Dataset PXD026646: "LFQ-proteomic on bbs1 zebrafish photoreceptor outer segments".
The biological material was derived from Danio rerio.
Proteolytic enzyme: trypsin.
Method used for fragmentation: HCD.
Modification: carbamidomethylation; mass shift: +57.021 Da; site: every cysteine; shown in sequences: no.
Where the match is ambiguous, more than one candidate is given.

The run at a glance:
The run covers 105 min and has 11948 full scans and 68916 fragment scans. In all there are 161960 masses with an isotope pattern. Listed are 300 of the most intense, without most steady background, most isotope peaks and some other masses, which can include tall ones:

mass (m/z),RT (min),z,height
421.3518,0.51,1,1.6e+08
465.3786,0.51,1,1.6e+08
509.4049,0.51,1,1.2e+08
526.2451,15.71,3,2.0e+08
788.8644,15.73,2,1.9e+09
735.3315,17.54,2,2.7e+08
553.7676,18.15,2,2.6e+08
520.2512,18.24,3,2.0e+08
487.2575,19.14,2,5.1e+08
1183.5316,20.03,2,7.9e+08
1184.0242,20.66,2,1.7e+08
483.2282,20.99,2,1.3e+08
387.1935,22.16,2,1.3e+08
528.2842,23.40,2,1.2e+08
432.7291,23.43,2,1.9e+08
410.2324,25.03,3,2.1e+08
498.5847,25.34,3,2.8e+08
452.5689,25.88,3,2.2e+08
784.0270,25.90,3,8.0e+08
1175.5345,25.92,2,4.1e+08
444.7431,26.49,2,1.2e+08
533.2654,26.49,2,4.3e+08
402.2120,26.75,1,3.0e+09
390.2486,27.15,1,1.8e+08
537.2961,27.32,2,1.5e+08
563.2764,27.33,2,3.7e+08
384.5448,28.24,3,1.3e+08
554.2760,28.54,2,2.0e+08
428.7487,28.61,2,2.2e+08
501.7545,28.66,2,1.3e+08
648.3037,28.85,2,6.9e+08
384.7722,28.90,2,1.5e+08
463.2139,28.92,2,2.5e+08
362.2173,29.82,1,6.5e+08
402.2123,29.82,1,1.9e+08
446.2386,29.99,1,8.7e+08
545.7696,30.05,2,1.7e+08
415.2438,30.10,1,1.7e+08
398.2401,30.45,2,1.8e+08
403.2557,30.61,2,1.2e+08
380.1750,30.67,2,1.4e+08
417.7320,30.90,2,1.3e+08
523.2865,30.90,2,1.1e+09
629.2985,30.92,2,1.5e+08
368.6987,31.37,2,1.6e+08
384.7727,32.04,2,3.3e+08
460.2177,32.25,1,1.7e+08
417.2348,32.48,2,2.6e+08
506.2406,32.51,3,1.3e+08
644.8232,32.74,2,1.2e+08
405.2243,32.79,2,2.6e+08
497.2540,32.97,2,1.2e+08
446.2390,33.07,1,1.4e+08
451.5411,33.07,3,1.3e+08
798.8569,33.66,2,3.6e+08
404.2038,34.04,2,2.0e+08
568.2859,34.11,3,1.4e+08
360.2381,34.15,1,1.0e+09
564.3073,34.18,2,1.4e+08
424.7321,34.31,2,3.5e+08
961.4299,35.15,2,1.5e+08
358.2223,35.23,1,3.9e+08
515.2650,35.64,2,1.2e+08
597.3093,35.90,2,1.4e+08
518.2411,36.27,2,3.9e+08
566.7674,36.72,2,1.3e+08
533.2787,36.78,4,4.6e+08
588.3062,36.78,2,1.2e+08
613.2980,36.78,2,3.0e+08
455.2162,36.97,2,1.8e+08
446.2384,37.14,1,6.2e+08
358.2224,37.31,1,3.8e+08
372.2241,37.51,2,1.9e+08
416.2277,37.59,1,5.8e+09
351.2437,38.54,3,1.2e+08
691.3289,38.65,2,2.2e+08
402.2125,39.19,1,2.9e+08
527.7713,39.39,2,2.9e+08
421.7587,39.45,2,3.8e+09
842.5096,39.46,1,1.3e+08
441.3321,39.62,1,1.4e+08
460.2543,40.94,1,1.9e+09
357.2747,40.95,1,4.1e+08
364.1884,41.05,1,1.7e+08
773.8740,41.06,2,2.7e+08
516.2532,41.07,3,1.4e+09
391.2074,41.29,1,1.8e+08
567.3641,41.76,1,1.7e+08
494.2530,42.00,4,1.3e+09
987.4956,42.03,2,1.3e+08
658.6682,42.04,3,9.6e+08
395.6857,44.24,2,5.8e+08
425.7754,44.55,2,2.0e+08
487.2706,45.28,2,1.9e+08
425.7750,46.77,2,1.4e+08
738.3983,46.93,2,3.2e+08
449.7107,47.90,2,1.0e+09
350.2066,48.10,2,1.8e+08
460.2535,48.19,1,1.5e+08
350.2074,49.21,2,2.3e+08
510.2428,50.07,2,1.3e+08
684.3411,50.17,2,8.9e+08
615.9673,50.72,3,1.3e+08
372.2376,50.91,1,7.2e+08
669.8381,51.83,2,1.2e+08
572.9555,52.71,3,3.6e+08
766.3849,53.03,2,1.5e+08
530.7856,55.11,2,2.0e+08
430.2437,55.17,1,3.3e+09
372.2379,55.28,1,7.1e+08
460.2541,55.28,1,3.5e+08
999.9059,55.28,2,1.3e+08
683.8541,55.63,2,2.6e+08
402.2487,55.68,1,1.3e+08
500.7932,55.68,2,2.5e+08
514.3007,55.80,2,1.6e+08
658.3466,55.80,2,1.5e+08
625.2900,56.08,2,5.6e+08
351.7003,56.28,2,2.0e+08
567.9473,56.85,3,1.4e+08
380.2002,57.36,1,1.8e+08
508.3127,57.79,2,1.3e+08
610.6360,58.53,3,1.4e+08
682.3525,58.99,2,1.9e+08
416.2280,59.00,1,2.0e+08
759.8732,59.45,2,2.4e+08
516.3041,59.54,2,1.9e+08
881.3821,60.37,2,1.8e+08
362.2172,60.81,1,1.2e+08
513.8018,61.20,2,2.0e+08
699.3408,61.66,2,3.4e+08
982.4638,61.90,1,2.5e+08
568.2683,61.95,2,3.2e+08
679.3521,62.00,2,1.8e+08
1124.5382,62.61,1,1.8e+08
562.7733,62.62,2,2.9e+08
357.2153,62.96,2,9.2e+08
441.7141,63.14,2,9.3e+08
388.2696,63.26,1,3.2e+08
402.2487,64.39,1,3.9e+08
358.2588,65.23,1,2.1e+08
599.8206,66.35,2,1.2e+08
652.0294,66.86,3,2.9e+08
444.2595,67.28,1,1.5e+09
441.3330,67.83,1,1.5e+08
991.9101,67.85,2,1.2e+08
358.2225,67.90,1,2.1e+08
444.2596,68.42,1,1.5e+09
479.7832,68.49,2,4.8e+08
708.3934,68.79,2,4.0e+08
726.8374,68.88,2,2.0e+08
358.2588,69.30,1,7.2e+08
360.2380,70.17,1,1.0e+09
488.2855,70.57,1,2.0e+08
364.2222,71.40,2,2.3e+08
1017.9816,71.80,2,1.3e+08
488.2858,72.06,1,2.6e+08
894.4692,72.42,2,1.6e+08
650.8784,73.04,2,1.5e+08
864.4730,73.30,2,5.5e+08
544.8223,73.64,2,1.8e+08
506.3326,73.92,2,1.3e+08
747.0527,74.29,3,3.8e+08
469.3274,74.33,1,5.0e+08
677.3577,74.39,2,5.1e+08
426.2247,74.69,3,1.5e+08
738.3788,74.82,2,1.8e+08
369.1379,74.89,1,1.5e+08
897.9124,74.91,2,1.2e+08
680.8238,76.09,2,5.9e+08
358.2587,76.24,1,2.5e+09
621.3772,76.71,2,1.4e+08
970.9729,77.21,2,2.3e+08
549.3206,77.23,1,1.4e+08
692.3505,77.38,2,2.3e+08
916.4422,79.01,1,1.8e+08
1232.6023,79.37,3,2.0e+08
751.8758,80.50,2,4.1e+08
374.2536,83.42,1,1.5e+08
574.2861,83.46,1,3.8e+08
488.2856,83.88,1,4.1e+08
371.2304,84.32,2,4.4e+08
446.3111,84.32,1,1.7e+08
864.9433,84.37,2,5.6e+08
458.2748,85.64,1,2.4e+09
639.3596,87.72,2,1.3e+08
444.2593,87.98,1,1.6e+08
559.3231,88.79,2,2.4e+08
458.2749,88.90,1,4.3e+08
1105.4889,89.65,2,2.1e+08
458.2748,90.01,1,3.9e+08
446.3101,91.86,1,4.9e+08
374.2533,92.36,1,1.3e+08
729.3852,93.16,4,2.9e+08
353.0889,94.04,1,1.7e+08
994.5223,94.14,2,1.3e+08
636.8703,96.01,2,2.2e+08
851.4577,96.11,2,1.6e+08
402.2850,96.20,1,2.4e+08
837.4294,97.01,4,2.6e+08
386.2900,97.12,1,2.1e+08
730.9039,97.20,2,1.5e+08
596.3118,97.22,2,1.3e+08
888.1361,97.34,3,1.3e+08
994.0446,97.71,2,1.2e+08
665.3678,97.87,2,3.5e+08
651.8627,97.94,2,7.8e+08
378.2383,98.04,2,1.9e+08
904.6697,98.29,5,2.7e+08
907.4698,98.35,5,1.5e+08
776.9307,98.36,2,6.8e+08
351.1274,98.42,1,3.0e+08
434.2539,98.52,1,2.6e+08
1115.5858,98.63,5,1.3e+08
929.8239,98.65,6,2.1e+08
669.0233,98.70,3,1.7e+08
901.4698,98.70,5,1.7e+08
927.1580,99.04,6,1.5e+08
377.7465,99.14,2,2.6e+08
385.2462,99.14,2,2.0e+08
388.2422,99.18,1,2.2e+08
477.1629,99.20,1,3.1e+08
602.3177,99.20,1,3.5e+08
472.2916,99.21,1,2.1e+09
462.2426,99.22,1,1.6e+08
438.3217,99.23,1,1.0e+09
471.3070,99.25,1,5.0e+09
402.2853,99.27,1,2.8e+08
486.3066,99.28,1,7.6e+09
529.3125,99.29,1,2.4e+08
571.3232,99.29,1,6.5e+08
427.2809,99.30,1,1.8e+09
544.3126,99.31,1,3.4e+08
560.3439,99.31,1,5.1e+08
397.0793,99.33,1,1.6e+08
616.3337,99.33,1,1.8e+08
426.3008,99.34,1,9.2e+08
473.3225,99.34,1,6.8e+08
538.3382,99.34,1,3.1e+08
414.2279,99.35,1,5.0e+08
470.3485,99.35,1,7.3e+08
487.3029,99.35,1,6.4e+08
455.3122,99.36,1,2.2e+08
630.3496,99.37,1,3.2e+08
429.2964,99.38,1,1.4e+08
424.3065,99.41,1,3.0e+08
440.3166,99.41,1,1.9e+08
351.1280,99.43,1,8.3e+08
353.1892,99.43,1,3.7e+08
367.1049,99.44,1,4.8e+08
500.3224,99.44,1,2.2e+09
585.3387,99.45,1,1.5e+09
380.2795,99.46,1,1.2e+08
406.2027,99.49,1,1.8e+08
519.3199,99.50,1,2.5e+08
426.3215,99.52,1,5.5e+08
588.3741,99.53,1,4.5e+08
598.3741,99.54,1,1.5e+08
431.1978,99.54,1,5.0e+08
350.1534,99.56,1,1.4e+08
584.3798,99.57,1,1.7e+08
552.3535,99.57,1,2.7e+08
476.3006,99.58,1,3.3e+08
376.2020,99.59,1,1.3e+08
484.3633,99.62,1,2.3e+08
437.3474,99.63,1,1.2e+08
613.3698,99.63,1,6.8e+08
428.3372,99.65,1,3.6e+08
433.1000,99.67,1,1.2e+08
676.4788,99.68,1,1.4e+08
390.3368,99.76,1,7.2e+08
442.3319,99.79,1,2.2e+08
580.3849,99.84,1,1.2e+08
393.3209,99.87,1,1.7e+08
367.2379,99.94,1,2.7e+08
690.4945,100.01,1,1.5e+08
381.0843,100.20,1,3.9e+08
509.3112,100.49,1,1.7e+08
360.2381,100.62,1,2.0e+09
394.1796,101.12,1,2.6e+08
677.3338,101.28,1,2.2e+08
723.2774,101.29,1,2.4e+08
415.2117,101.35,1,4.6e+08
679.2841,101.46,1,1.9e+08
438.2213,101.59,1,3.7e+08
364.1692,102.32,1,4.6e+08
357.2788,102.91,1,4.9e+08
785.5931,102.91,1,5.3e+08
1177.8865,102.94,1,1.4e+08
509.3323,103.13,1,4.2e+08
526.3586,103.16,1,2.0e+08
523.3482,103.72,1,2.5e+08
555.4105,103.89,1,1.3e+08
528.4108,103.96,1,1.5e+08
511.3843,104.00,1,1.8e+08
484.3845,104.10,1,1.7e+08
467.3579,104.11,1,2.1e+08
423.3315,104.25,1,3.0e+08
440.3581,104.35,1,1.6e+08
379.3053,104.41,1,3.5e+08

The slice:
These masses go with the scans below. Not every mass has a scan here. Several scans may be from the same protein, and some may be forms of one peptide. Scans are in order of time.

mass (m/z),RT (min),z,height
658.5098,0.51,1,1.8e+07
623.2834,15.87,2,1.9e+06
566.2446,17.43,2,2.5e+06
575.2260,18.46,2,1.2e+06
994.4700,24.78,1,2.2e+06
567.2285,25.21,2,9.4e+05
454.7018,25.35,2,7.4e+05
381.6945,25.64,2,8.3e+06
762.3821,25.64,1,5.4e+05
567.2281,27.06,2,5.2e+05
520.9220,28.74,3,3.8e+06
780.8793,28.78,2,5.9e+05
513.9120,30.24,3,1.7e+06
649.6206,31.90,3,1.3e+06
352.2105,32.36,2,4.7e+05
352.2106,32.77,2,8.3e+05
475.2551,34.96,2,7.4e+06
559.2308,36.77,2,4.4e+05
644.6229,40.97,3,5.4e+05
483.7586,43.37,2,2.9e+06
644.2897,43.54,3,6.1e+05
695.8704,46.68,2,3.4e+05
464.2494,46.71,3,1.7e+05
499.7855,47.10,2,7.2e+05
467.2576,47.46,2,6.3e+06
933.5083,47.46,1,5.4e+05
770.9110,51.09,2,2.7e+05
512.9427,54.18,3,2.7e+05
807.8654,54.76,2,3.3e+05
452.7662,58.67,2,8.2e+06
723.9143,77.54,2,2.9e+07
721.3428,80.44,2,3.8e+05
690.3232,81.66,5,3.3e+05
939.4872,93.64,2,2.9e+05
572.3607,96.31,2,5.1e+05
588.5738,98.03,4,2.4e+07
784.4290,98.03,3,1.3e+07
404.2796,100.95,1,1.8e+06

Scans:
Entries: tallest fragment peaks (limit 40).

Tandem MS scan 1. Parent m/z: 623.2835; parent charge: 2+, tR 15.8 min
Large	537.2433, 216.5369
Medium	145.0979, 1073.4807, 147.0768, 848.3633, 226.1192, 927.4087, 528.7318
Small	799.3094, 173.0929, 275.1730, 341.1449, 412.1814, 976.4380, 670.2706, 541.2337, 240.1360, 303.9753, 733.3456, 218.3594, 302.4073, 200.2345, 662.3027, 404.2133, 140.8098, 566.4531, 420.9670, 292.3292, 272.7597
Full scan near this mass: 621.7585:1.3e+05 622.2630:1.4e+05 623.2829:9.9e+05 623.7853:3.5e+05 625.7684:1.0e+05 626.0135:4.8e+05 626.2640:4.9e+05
Labelled peaks: 537.2433 (y9^2), 145.0979 (a2), 1073.4807 (y9), 147.0768 (y1), 848.3633 (y7), 226.1192 (internal PQ), 528.7318 (y9-17^2), 173.0929 (b2), 275.1730 (y2), 341.1449 (internal PQD), 412.1814 (internal APQD), 976.4380 (y8), 670.2706 (internal PQDAEE), 733.3456 (y6), 662.3027 (y5), 404.2133 (y3)
Hits:
- TAPQDAEEEKQ | 0.99
From: 14-3-3 protein epsilon (ywhae2, Q5CZQ1)

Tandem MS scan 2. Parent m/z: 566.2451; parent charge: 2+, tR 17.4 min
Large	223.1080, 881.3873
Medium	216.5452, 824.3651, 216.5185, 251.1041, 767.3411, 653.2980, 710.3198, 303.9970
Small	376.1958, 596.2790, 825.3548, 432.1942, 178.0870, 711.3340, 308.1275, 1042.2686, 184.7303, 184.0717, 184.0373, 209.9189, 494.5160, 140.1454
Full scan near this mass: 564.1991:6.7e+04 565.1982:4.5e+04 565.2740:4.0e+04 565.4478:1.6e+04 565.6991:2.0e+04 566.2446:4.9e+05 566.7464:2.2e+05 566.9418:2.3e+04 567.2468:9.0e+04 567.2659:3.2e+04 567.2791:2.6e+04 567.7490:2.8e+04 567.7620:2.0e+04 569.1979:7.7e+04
Labelled peaks: 223.1080 (a2), 881.3873 (y10), 824.3651 (y9), 251.1041 (b2), 767.3411 (y8), 653.2980 (y6), 710.3198 (y7), 376.1958 (y3), 596.2790 (y5), 432.1942 (y10-18^2), 308.1275 (b3)
Hits:
- SYGGGGGGYSNR | 0.99
From: Cold inducible RNA binding protein b isoform X1 (cirbpb, A0AC58IF24)

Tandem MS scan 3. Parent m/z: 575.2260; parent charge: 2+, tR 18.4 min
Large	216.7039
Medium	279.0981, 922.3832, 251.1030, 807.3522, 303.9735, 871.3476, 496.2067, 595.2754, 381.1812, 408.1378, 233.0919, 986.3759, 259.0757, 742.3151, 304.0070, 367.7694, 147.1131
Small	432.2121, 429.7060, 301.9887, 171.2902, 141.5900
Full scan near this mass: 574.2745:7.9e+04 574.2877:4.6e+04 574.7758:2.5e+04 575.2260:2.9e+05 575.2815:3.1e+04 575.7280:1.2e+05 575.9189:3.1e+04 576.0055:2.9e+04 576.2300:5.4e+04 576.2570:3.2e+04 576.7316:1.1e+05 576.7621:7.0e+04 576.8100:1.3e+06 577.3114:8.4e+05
Labelled peaks: 279.0981 (b2), 922.3832 (y8-64), 251.1030 (a2), 807.3522 (y7-64), 871.3476 (y7), 496.2067 (y4), 595.2754 (y5), 381.1812 (y3), 408.1378 (b3), 986.3759 (y8), 742.3151 (y6), 147.1131 (y1), 432.2121 (y4-64)
Hits:
- YDEM[+15.9949]VDSM[+15.9949]K | 0.99
From: a variant or close relative of 14-3-3 protein epsilon (ywhae2, Q5CZQ1)

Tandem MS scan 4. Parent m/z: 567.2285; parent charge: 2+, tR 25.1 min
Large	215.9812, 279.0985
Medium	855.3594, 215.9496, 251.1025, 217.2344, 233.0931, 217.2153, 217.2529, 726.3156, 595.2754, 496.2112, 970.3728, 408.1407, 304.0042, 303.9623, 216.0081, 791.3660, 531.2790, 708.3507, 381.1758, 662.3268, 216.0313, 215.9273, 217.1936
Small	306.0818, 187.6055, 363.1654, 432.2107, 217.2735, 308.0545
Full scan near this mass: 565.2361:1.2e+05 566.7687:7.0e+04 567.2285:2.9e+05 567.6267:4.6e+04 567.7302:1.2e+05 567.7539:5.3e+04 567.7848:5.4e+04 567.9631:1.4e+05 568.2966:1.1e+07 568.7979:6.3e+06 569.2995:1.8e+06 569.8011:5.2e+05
Compared with scan 3, the neutral mass is about 15.99 Da lighter. Shared peaks include scan 3's b2, b3, y3, y4 and y5. Shifted by that mass: that scan's y6 to 726.3156, y7 to 855.3594, y8 to 970.3728.
Labelled peaks: 279.0985 (b2), 855.3594 (y7), 251.1025 (a2), 726.3156 (y6), 595.2754 (y5), 496.2112 (y4), 970.3728 (y8), 408.1407 (b3), 791.3660 (y7-64), 531.2790 (y5-64), 381.1758 (y3), 363.1654 (y3-18), 432.2107 (y4-64)
Hits:
- YDEMVDSM[+15.9949]K | 0.99
From: a variant or close relative of 14-3-3 protein epsilon (ywhae2, Q5CZQ1)

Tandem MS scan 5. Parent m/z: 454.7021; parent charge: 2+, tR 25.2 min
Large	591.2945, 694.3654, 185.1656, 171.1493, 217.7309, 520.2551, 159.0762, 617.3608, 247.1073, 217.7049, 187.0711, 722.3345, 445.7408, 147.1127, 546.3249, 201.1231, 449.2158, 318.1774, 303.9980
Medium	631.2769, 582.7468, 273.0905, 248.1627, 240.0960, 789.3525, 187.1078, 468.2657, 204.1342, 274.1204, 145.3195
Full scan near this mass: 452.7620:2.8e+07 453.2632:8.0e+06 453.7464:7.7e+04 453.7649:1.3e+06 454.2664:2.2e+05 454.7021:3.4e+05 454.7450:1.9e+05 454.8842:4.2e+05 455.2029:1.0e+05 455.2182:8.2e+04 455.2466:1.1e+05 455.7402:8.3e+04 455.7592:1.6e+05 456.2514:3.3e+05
Labelled peaks: 591.2945 (y6), 520.2551 (y5), 159.0762 (a2), 187.0711 (b2), 722.3345 (y7), 147.1127 (y1), 449.2158 (y4), 318.1774 (y3), 187.1078 (y2-17), 204.1342 (y2), 274.1204 (internal AMA)
Hits:
- DAMAAMNGK | 0.99
From: Cold inducible RNA binding protein b isoform X1 (cirbpb, A0AC58IF24)

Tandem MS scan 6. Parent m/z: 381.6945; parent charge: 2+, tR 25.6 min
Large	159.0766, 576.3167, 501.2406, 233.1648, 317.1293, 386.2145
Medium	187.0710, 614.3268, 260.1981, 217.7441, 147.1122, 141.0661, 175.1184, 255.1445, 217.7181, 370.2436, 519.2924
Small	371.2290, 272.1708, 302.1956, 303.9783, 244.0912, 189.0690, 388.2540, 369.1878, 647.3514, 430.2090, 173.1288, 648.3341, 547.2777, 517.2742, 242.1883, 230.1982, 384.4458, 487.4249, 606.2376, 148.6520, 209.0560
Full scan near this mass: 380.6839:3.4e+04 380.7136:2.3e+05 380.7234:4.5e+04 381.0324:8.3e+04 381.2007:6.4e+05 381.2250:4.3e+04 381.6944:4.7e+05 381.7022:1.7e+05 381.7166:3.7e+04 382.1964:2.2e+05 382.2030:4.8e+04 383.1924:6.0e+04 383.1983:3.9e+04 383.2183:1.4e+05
Labelled peaks: 159.0766 (a2), 576.3167 (y5), 317.1293 (internal GMQ), 187.0710 (b2), 260.1981 (y2), 147.1122 (y1), 370.2436 (y3-18), 519.2924 (y4), 371.2290 (y3-17), 244.0912 (b3), 189.0690 (internal GM), 388.2540 (y3), 647.3514 (y6), 430.2090 (internal GMQL)
Hits:
- DAGMQLK | 0.99
From: Aspartate aminotransferase, mitochondrial (got2a, Q7SYK7)

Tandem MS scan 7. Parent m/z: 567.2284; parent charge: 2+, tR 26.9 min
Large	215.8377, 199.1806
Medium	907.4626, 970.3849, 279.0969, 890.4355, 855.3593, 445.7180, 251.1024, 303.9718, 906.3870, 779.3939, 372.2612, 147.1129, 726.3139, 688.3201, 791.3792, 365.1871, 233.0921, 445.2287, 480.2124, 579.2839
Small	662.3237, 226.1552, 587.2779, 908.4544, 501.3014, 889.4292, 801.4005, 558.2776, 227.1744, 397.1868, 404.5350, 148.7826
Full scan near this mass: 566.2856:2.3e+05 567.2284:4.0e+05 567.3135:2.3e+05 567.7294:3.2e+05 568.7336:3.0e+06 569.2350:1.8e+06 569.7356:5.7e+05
Same precursor as scan 4, but 2 min later. A modification may sit on another residue here, which would move the fragments between the two sites. Shared peaks include scan 4's b2, y6, y7 and y8.
Labelled peaks: 970.3849 (y8), 279.0969 (b2), 855.3593 (y7), 251.1024 (a2), 906.3870 (y8-64), 147.1129 (y1), 726.3139 (y6), 365.1871 (y3), 480.2124 (y4), 579.2839 (y5)
Hits:
- YDEM[+15.9949]VDSMK | 0.99
From: a variant or close relative of 14-3-3 protein epsilon (ywhae2, Q5CZQ1)

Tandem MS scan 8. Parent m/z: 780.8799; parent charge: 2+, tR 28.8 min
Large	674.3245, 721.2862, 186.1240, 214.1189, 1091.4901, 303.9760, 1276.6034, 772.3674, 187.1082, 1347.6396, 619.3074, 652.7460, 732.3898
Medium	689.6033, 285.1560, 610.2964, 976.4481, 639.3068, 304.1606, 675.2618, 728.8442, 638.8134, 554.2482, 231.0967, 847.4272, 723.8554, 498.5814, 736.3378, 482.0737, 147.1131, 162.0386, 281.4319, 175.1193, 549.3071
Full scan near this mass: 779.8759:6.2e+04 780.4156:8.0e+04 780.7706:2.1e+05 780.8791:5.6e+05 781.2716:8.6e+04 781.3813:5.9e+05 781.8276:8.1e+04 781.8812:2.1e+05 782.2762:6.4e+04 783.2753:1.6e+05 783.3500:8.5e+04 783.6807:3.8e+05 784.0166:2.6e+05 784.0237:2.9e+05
Labelled peaks: 674.3245 (y12^2), 186.1240 (a2), 214.1189 (b2), 1091.4901 (y9), 1276.6034 (y11), 772.3674 (p-17^2), 187.1082 (internal SV), 1347.6396 (y12), 619.3074 (y5), 732.3898 (y6), 285.1560 (b3), 610.2964 (y10^2), 976.4481 (y8), 304.1606 (y2), 638.8134 (y11^2), 847.4272 (y7), 723.8554 (y13^2), 175.1193 (y1)
Hits:
- NVAGKDEDLSVEER | 0.99
From: 14-3-3 protein epsilon (ywhae2, Q5CZQ1)

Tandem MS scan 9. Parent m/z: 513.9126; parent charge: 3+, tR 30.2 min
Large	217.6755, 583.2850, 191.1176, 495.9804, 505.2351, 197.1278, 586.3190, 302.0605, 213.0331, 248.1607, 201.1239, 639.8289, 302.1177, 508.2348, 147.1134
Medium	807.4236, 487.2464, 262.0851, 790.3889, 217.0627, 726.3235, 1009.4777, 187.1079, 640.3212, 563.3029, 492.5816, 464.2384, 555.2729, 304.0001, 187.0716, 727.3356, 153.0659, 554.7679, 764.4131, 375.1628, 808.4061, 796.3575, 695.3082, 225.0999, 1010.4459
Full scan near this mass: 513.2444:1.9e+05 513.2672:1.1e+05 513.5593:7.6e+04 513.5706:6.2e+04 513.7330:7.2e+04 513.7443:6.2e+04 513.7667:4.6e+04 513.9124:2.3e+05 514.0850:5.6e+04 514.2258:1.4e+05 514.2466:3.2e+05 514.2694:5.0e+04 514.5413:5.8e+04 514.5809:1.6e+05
Labelled peaks: 583.2850 (y11^2), 505.2351 (y9^2), 639.8289 (y12^2), 508.2348 (p-17^3), 147.1134 (y1), 262.0851 (b2), 1009.4777 (y9), 187.1079 (y2-17), 492.5816 (p-64^3), 555.2729 (y10^2 isotope), 554.7679 (y10^2), 375.1628 (b3)
Hits:
- M[+15.9949]NLGVGAYRDDQGK | 0.75
From: Aspartate aminotransferase, mitochondrial (got2a, Q7SYK7), if the peptide is right

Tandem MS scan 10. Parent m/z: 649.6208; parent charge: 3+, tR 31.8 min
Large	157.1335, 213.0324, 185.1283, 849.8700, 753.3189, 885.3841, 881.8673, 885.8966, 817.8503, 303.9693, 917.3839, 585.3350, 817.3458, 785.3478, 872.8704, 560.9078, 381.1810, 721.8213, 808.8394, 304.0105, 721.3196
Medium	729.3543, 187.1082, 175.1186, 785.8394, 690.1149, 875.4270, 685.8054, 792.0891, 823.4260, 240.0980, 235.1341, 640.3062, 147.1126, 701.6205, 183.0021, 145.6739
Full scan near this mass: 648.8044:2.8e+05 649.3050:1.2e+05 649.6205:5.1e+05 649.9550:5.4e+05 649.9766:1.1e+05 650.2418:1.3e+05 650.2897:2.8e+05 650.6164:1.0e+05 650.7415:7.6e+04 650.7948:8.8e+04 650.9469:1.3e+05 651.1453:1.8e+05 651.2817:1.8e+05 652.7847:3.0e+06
Labelled peaks: 157.1335 (a2), 185.1283 (b2), 849.8700 (y14-64^2), 753.3189 (y12^2), 885.3841 (y15-64^2), 881.8673 (y14^2), 817.8503 (y13^2 isotope), 917.3839 (y15^2), 817.3458 (y13^2), 785.3478 (y13-64^2), 872.8704 (y14-18^2), 381.1810 (y3), 721.8213 (y12-64^2 isotope), 808.8394 (y13-17^2), 721.3196 (y12-64^2), 147.1126 (y1)
Hits:
- LAEQAERYDEM[+15.9949]VDSM[+15.9949]K | 0.90
From: a variant or close relative of 14-3-3 protein epsilon (ywhae2, Q5CZQ1)

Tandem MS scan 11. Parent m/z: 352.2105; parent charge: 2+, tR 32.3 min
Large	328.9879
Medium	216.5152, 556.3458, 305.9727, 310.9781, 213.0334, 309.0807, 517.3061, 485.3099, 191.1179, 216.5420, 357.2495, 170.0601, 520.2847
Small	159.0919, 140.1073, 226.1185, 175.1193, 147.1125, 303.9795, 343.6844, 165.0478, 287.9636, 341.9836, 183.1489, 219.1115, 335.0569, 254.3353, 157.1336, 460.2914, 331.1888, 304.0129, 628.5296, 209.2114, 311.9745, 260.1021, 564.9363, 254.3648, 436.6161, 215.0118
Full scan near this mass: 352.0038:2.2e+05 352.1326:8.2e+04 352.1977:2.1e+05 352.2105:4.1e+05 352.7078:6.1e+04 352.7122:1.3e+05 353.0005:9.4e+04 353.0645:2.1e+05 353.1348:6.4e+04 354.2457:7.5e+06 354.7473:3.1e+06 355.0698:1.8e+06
Labelled peaks: 556.3458 (y6), 485.3099 (y5), 191.1179 (a2), 357.2495 (y3), 147.1125 (y1), 219.1115 (b2)
Hits:
- FAGAPLK | 0.85
- FAGAPIK | 0.05
Mass alone cannot separate the I and L versions.
From: Metaxin (mtx1a, A2THY5)

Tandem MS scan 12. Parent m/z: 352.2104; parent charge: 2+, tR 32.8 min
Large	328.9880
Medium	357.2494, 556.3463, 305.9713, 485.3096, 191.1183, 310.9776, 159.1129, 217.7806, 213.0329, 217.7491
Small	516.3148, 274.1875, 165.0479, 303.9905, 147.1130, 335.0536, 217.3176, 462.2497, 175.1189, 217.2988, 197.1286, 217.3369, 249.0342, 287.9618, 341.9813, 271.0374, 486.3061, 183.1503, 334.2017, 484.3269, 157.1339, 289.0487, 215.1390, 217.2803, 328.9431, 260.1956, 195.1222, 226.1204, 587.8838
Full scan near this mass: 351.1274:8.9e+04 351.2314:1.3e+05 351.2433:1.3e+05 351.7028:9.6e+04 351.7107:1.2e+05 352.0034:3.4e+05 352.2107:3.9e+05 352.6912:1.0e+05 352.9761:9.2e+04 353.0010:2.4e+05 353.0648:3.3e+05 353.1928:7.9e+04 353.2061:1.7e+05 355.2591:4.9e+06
The same precursor as scan 11. Shared peaks include scan 11's y1, y3, y5 and y6.
Labelled peaks: 357.2494 (y3), 556.3463 (y6), 485.3096 (y5), 191.1183 (a2), 147.1130 (y1), 260.1956 (y2), 226.1204 (internal GAP)
Hits:
- FAGAPLK | 0.90
- FAGAPIK | 0.05
Mass alone cannot separate the I and L versions.
From: Metaxin (mtx1a, A2THY5)

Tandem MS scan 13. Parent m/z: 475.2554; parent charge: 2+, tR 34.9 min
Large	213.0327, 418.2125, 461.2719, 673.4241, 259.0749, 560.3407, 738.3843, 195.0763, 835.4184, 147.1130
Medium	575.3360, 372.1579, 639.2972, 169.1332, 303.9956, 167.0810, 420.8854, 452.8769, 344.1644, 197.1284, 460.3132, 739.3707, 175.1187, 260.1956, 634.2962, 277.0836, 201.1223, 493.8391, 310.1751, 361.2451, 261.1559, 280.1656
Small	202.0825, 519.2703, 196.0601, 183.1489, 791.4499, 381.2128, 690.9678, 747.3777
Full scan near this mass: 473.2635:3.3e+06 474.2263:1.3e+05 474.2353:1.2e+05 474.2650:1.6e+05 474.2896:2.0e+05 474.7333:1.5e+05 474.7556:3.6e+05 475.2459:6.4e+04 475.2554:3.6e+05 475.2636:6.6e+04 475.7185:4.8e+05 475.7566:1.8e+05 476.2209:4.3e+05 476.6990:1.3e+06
Labelled peaks: 461.2719 (y4), 673.4241 (y6), 259.0749 (b2-18), 560.3407 (y5), 147.1130 (y1), 372.1579 (b3-18), 260.1956 (y2), 277.0836 (b2)
Hits:
- EM[+15.9949]LVSNLK | 0.99
From: Aspartate aminotransferase, mitochondrial (got2a, Q7SYK7)

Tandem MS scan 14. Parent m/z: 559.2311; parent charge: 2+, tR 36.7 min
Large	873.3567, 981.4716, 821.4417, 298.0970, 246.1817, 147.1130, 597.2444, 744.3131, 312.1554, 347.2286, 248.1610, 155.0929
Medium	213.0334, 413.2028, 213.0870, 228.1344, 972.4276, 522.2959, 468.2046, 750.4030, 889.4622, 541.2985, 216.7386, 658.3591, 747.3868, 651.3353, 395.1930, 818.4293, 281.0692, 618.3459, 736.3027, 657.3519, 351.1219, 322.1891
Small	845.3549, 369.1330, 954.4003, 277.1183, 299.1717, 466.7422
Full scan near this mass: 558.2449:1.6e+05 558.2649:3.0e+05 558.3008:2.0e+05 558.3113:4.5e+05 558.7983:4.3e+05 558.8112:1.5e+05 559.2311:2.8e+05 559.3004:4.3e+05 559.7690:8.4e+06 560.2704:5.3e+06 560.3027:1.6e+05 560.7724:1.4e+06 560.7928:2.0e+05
Labelled peaks: 147.1130 (y1), 954.4003 (y8)
Hits:
- YDEMVDSMK | 0.90
From: a variant or close relative of 14-3-3 protein epsilon (ywhae2, Q5CZQ1)
Probable second peptide in the scan: HCAVEFEVK (2+, m/z 559.77): 246.1817 (y2), 298.0970 (b2), 369.1330 (b3), 468.2046 (b4), 522.2959 (y4), 597.2444 (b5), 651.3353 (y5), 744.3131 (b6), 750.4030 (y6), 821.4417 (y7), 873.3567 (b7), 972.4276 (b8), 981.4716 (y8)

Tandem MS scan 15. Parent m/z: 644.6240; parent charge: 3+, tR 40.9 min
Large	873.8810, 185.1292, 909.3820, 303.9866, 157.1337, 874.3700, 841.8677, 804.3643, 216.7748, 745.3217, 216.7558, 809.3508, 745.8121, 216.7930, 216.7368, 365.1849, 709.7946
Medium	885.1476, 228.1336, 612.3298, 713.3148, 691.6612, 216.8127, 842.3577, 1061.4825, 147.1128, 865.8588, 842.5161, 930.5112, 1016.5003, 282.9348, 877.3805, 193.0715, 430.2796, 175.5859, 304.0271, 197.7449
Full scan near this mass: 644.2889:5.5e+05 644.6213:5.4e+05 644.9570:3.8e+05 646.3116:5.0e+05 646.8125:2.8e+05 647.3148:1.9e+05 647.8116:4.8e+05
Labelled peaks: 873.8810 (y14^2), 185.1292 (b2), 909.3820 (y15^2), 157.1337 (a2), 841.8677 (y14-64^2), 745.3217 (y12^2), 809.3508 (y13^2), 365.1849 (y3), 709.7946 (y11^2), 147.1128 (y1)
Hits:
- LAEQAERYDEM[+15.9949]VDSMK with an M+1 precursor | 0.85
From: a variant or close relative of 14-3-3 protein epsilon (ywhae2, Q5CZQ1)

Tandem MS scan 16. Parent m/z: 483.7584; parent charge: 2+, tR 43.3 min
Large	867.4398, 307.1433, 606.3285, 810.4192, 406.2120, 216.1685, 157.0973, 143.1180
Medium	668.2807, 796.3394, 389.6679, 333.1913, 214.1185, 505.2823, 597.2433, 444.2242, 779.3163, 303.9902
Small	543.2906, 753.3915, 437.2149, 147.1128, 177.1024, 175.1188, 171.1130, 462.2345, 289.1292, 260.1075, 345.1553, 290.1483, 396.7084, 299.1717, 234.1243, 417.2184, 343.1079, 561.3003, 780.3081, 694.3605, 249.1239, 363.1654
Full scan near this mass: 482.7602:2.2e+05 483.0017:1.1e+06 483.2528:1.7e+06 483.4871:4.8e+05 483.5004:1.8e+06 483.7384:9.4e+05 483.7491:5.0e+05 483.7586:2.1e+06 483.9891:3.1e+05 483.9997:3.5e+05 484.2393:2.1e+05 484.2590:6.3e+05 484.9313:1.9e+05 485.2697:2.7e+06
Labelled peaks: 867.4398 (y8), 307.1433 (y2), 606.3285 (y5), 810.4192 (y7), 406.2120 (y3), 157.0973 (b2), 214.1185 (b3), 505.2823 (y4), 444.2242 (b5-18), 543.2906 (b6-18), 753.3915 (y6), 147.1128 (y1), 462.2345 (b5), 260.1075 (internal VC), 396.7084 (y7-18^2), 561.3003 (b6), 249.1239 (internal FT), 363.1654 (internal GGFT)
Hits:
- VGGFTVVCK | 0.99
From: Aspartate aminotransferase, mitochondrial (got2a, Q7SYK7)

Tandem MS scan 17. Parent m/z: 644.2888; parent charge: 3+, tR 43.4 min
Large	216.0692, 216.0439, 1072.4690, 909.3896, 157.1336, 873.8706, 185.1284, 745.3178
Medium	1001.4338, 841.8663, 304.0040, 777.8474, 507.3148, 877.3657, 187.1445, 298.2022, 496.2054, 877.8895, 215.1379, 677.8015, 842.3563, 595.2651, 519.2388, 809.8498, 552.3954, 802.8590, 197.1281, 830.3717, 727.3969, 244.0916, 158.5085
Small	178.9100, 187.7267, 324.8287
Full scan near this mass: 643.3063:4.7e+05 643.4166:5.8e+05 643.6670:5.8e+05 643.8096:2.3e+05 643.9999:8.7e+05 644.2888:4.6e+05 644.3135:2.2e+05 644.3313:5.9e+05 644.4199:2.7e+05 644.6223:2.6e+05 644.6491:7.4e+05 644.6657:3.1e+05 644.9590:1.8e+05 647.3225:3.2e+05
Relative to scan 10, this peptide measures about 16.00 Da lighter. Recurring here: scan 10's b2. Moved by the same mass, divided by the ion's charge: that scan's y12^2 to 745.3178, y14^2 to 873.8706, y15^2 to 909.3896.
Labelled peaks: 909.3896 (y15^2), 157.1336 (a2), 873.8706 (y14^2), 185.1284 (b2), 745.3178 (y12^2), 841.8663 (y14-64^2), 496.2054 (y4), 595.2651 (y5)
Hits:
- LAEQAERYDEMVDSM[+15.9949]K | 0.90
From: a variant or close relative of 14-3-3 protein epsilon (ywhae2, Q5CZQ1)

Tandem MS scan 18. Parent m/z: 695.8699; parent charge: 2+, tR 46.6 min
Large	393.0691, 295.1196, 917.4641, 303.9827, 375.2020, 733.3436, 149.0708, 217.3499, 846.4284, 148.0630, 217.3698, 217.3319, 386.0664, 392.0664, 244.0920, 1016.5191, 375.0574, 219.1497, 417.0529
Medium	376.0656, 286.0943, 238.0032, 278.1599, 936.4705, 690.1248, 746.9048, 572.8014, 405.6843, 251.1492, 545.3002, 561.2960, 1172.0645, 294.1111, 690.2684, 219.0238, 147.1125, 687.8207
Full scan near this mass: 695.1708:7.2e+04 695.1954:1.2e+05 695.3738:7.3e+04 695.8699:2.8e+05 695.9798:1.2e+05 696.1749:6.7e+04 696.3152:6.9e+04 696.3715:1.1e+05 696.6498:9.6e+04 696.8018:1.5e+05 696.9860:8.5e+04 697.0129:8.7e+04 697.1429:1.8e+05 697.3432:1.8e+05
Labelled peaks: 917.4641 (y8), 375.2020 (b3), 733.3436 (y6), 846.4284 (y7), 1016.5191 (y9), 219.1497 (a2), 572.8014 (y10^2), 545.3002 (b5), 561.2960 (y4), 147.1125 (y1)
Hits:
- VFQVAIGDEREK | 0.99
From: M-AAA protease-interacting protein 1, mitochondrial (maip1, Q32LQ2)

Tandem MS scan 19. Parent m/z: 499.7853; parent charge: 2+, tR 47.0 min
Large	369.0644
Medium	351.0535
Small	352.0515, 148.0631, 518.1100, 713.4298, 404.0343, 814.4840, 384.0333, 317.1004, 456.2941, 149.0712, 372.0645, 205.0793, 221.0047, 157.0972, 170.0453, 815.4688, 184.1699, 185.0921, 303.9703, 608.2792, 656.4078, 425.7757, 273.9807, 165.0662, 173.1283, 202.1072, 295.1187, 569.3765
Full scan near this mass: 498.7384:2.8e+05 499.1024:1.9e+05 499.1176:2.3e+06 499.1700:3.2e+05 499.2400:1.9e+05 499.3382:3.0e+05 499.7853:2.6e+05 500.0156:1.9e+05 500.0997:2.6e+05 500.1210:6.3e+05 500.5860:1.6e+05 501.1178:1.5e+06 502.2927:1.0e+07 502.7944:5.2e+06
Labelled peaks: 713.4298 (y7), 814.4840 (y8), 456.2941 (y4), 157.0972 (a2), 185.0921 (b2), 656.4078 (y6), 569.3765 (y5)
Hits:
- SPTGSLPALR | 0.90
From: Metaxin (mtx1a, A2THY5)

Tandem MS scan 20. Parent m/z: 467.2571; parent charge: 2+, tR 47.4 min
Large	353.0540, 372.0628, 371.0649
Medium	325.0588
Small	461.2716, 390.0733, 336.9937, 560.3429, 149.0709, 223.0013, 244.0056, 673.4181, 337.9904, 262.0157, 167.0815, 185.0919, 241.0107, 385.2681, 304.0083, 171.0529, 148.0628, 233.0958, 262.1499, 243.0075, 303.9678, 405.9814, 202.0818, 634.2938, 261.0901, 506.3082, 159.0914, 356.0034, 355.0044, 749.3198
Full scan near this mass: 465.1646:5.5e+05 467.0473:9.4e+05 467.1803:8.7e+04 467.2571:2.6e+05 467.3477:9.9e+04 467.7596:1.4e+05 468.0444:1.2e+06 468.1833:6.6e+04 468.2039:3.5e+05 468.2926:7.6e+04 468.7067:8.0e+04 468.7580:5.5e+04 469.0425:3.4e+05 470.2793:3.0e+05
Compared with scan 13, this peptide measures about 16.00 Da lighter. Shared peaks include scan 13's y4, y5 and y6. Moved by the same mass: that scan's b2 to 261.0901.
Labelled peaks: 461.2716 (y4), 560.3429 (y5), 673.4181 (y6), 233.0958 (a2), 261.0901 (b2)
Hits:
- EMLVSNLK | 0.90
From: Aspartate aminotransferase, mitochondrial (got2a, Q7SYK7)

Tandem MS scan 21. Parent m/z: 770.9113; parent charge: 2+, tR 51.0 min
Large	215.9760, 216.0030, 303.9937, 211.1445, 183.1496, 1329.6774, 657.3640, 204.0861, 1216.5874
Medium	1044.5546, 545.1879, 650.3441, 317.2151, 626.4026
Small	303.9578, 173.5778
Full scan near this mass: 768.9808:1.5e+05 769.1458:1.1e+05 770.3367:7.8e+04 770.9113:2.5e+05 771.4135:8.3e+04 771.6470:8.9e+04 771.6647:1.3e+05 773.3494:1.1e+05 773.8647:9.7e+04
Labelled peaks: -
Hits: unassigned

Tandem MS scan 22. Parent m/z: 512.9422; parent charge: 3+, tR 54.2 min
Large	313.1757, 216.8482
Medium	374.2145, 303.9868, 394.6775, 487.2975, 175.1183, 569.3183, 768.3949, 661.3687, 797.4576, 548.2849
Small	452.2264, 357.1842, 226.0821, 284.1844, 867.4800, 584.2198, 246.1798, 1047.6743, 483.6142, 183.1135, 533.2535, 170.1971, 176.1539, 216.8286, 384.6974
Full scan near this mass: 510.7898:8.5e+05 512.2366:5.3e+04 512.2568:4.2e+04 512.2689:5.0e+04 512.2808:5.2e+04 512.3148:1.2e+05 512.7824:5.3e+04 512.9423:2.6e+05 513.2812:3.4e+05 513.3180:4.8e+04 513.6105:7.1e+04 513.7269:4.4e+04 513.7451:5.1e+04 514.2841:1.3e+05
Labelled peaks: 374.2145 (y3), 487.2975 (y4), 175.1183 (y1), 661.3687 (y11^2), 548.2849 (b5-17), 452.2264 (b4), 357.1842 (y3-17)
Hits:
- QSVHLLENELQAR | 0.90
From: Golgi SNAP receptor complex member 2 (gosr2, Q7T366)

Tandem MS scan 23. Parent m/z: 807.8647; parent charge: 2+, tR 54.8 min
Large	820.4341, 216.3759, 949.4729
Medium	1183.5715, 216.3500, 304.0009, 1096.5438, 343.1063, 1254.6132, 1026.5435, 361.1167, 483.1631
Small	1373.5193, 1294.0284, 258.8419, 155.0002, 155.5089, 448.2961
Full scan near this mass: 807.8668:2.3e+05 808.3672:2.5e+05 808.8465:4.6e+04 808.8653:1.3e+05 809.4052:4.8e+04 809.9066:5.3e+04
Labelled peaks: 820.4341 (y7), 949.4729 (y8), 1183.5715 (y10), 1096.5438 (y9), 343.1063 (b3-18), 1254.6132 (y11), 361.1167 (b3)
Hits:
- EACASFEPGSIQYR | 0.90

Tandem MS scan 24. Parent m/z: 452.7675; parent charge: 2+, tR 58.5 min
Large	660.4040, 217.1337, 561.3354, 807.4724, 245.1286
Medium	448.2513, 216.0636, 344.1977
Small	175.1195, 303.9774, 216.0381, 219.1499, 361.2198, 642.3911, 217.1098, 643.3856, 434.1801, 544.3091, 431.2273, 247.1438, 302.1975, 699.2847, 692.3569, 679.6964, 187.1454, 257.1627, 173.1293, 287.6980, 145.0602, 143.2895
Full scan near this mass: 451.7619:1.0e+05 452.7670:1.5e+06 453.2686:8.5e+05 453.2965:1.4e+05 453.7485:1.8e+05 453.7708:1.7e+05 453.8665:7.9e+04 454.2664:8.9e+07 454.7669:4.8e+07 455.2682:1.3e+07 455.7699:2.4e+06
Labelled peaks: 660.4040 (y6), 217.1337 (a2), 561.3354 (y5), 807.4724 (y7), 245.1286 (b2), 448.2513 (y4), 344.1977 (b3), 175.1195 (y1), 219.1499 (internal FV-28), 361.2198 (y3), 642.3911 (y6-18), 544.3091 (b5), 431.2273 (y4-17), 247.1438 (internal FV), 257.1627 (y2-17)
Hits:
- PFVLSSVR | 0.99
From: Aspartate aminotransferase, mitochondrial (got2a, Q7SYK7)

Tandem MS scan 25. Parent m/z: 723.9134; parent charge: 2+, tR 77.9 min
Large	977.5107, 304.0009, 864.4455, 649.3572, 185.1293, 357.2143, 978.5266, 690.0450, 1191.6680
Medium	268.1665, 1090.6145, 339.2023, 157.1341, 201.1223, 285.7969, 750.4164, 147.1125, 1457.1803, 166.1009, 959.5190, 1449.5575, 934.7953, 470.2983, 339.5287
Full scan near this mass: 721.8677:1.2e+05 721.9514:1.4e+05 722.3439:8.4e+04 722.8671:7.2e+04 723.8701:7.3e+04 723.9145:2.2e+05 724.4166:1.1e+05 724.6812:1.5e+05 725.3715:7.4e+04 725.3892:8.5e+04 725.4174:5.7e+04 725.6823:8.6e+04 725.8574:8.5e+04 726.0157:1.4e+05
Labelled peaks: 864.4455 (y7), 649.3572 (y5), 185.1293 (b2), 357.2143 (b4), 1191.6680 (y10), 1090.6145 (y9), 339.2023 (b4-18), 157.1341 (a2), 750.4164 (y6), 147.1125 (y1), 959.5190 (y8-18), 470.2983 (b5)
Hits:
- IAATILNTPELYK | 0.99
From: Aspartate aminotransferase, mitochondrial (got2a, Q7SYK7)

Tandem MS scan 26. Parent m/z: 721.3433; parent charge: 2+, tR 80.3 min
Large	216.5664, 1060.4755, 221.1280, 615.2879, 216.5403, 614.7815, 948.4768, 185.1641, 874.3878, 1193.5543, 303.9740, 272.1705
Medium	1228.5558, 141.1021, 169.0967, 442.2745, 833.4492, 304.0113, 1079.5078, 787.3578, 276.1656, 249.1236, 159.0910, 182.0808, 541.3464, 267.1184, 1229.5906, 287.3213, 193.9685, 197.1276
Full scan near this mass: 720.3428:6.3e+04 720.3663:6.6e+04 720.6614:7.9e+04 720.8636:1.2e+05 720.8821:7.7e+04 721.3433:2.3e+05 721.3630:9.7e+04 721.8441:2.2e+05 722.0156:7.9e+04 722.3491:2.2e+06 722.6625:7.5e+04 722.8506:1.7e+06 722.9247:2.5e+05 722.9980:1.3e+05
Labelled peaks: 221.1280 (a2), 948.4768 (y8), 1193.5543 (y10), 272.1705 (y2), 442.2745 (y4), 833.4492 (y7), 1079.5078 (y9), 249.1236 (b2), 541.3464 (y5)
Hits:
- TFNMDEYVGLPR | 0.99
From: Glucosamine-6-phosphate isomerase 1 isoform X1 (gnpda1, A0AC58H6B4)

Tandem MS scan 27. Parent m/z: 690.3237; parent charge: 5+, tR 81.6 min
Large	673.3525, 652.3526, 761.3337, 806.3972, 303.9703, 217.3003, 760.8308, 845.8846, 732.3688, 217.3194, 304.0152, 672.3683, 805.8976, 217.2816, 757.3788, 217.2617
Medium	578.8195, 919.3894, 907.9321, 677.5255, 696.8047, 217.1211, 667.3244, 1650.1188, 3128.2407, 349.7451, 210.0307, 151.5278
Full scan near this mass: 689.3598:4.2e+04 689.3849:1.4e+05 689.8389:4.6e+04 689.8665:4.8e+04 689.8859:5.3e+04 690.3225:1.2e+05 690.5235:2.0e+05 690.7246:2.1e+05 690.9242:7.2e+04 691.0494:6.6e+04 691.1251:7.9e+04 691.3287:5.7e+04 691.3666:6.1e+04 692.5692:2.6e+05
Labelled peaks: 652.3526 (y11^2), 761.3337 (b13^2 isotope), 806.3972 (y13^2 isotope), 760.8308 (b13^2), 845.8846 (b15^2), 732.3688 (y12^2), 805.8976 (y13^2), 757.3788 (y6), 578.8195 (y10^2), 919.3894 (b16^2), 907.9321 (y15^2), 677.5255 (p-64^5), 696.8047 (b12^2)
Hits:
- EGSTHNWQHVTDQIGM[+15.9949]FCFTGLKPEQVER | 0.90
From: Aspartate aminotransferase, mitochondrial (got2a, Q7SYK7)

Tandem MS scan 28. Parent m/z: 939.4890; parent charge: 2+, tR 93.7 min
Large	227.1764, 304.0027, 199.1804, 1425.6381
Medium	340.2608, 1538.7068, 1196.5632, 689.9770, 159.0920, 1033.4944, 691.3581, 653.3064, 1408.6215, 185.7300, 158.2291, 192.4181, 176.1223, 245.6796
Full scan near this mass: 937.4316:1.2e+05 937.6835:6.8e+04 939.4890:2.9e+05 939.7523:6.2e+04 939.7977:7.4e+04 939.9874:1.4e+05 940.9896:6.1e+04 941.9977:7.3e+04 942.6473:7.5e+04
Labelled peaks: 227.1764 (b2), 199.1804 (a2), 1425.6381 (y12), 340.2608 (b3), 1538.7068 (y13), 1196.5632 (y10), 159.0920 (imm W), 1033.4944 (y9), 1408.6215 (y12-17)
Hits:
- LIILNDYDQVSEWAAK | 0.90
From: Glucosamine-6-phosphate isomerase 1 isoform X1 (gnpda1, A0AC58H6B4)

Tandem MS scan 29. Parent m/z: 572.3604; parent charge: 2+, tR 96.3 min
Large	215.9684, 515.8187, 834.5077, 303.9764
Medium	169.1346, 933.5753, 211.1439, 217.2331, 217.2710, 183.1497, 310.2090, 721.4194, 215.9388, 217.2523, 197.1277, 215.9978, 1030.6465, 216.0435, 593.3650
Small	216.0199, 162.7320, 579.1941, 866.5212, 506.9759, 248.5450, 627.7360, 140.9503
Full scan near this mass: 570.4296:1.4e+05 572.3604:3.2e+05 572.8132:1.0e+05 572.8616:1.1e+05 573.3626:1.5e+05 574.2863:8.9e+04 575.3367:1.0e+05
Labelled peaks: 515.8187 (y9^2), 834.5077 (y7), 169.1346 (internal PV-28), 933.5753 (y8), 211.1439 (b2), 183.1497 (a2), 310.2090 (b3), 721.4194 (y6), 197.1277 (internal PV), 593.3650 (y5)
Hits:
- LPVLQFVSIK | 0.99
From: ADP-ribose pyrophosphatase, mitochondrial (nudt9, F1QL34)

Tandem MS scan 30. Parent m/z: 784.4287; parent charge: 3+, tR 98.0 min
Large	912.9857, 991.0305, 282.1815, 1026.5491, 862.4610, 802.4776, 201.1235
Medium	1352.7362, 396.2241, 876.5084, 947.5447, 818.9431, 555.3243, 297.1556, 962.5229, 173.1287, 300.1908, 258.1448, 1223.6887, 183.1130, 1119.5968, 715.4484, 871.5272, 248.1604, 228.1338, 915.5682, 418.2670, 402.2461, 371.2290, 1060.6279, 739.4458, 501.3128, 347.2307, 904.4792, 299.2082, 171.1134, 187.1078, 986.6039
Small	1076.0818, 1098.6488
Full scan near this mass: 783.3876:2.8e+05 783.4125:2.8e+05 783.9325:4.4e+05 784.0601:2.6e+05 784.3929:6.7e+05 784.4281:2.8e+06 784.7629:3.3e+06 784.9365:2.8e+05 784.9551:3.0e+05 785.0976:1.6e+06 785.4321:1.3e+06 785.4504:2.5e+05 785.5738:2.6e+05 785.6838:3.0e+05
Labelled peaks: 912.9857 (y17^2), 991.0305 (y19^2), 282.1815 (b3-18), 1026.5491 (y20^2), 862.4610 (y16^2), 201.1235 (b2), 1352.7362 (y12), 876.5084 (y8), 947.5447 (y9), 818.9431 (y15^2), 555.3243 (y5), 962.5229 (y18^2), 173.1287 (a2), 300.1908 (b3), 258.1448 (internal SVA), 1223.6887 (y11), 183.1130 (b2-18), 1119.5968 (y22^2), 248.1604 (y2), 228.1338 (internal VAG), 418.2670 (y4), 371.2290 (b4), 1060.6279 (y10), 739.4458 (y7), 347.2307 (y3), 904.4792 (y17-17^2), 171.1134 (internal VA), 187.1078 (internal SV), 1076.0818 (y21^2)
Hits:
- ISVAGVTSANVEYLAHAIHAVTK | 0.99
From: Aspartate aminotransferase, mitochondrial (got2a, Q7SYK7)
Probable second peptide in the scan: KPLVIVAEDVDGEALSTLVLNR (3+, m/z 784.45): 402.2461 (y3), 501.3128 (y4), 715.4484 (y6), 802.4776 (y7), 915.5682 (y8), 986.6039 (y9)

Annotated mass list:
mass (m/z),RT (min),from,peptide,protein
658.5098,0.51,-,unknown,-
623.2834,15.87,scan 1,TAPQDAEEEKQ,ywhae2
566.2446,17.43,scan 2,SYGGGGGGYSNR,cirbpb
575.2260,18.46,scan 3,YDEM[+15.9949]VDSM[+15.9949]K,a variant or close relative of ywhae2
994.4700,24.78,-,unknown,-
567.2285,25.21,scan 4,YDEMVDSM[+15.9949]K,a variant or close relative of ywhae2
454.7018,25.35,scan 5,DAMAAMNGK,cirbpb
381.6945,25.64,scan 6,DAGMQLK,got2a
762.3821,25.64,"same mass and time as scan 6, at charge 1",DAGMQLK,got2a
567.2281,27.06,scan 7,YDEM[+15.9949]VDSMK,a variant or close relative of ywhae2
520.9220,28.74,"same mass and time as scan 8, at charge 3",NVAGKDEDLSVEER,ywhae2
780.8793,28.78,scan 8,NVAGKDEDLSVEER,ywhae2
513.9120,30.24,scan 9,M[+15.9949]NLGVGAYRDDQGK (uncertain),"got2a, if the peptide is right"
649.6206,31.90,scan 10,LAEQAERYDEM[+15.9949]VDSM[+15.9949]K,a variant or close relative of ywhae2
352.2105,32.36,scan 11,FAGAPLK,mtx1a
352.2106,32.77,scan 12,FAGAPLK,mtx1a
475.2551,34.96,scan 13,EM[+15.9949]LVSNLK,got2a
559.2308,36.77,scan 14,YDEMVDSMK,a variant or close relative of ywhae2
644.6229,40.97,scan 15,LAEQAERYDEM[+15.9949]VDSMK with an M+1 precursor,a variant or close relative of ywhae2
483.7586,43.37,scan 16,VGGFTVVCK,got2a
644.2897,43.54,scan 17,LAEQAERYDEMVDSM[+15.9949]K,a variant or close relative of ywhae2
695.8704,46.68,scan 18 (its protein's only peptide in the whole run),VFQVAIGDEREK,maip1 (rests on one peptide)
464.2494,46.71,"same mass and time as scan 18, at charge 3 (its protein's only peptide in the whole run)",VFQVAIGDEREK,maip1 (rests on one peptide)
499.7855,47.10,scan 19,SPTGSLPALR,mtx1a
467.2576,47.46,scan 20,EMLVSNLK,got2a
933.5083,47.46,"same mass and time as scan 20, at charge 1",EMLVSNLK,got2a
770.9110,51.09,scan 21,unknown,-
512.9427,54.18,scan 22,QSVHLLENELQAR,gosr2
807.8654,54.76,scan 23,EACASFEPGSIQYR,-
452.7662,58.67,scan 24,PFVLSSVR,got2a
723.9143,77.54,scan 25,IAATILNTPELYK,got2a
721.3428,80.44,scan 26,TFNMDEYVGLPR,gnpda1
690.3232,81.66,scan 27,EGSTHNWQHVTDQIGM[+15.9949]FCFTGLKPEQVER,got2a
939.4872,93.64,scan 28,LIILNDYDQVSEWAAK,gnpda1
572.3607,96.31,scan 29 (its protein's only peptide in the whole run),LPVLQFVSIK,nudt9 (rests on one peptide)
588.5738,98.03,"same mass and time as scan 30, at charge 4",ISVAGVTSANVEYLAHAIHAVTK,got2a
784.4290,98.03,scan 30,ISVAGVTSANVEYLAHAIHAVTK,got2a
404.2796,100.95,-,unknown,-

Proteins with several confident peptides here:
- Scans 1, 3, 4, 7, 8, 10, 14, 15 and 17: 4 peptides of 14-3-3 protein epsilon (ywhae2, Q5CZQ1) or of its close relatives.
- Scans 2 and 5: 2 peptides of Cold inducible RNA binding protein b isoform X1 (cirbpb, A0AC58IF24). These scans cover residues 61-69 and 158-169 of its 206 residues.
- Scans 6, 13, 16, 20, 24, 25, 27 and 30: 7 peptides of Aspartate aminotransferase, mitochondrial (got2a, Q7SYK7). These scans cover residues 72-79, 169-175, 286-294, 324-336, 354-361, 363-391 and 406-428 of its 428 residues. Scan 9 may belong here too.
- Scans 11, 12 and 19: 2 peptides of Metaxin (mtx1a, A2THY5). These scans cover residues 32-38 and 48-57 of its 319 residues.
- Scans 26 and 28: 2 peptides of Glucosamine-6-phosphate isomerase 1 isoform X1 (gnpda1, A0AC58H6B4). These scans cover residues 3-18 and 68-79 of its 269 residues.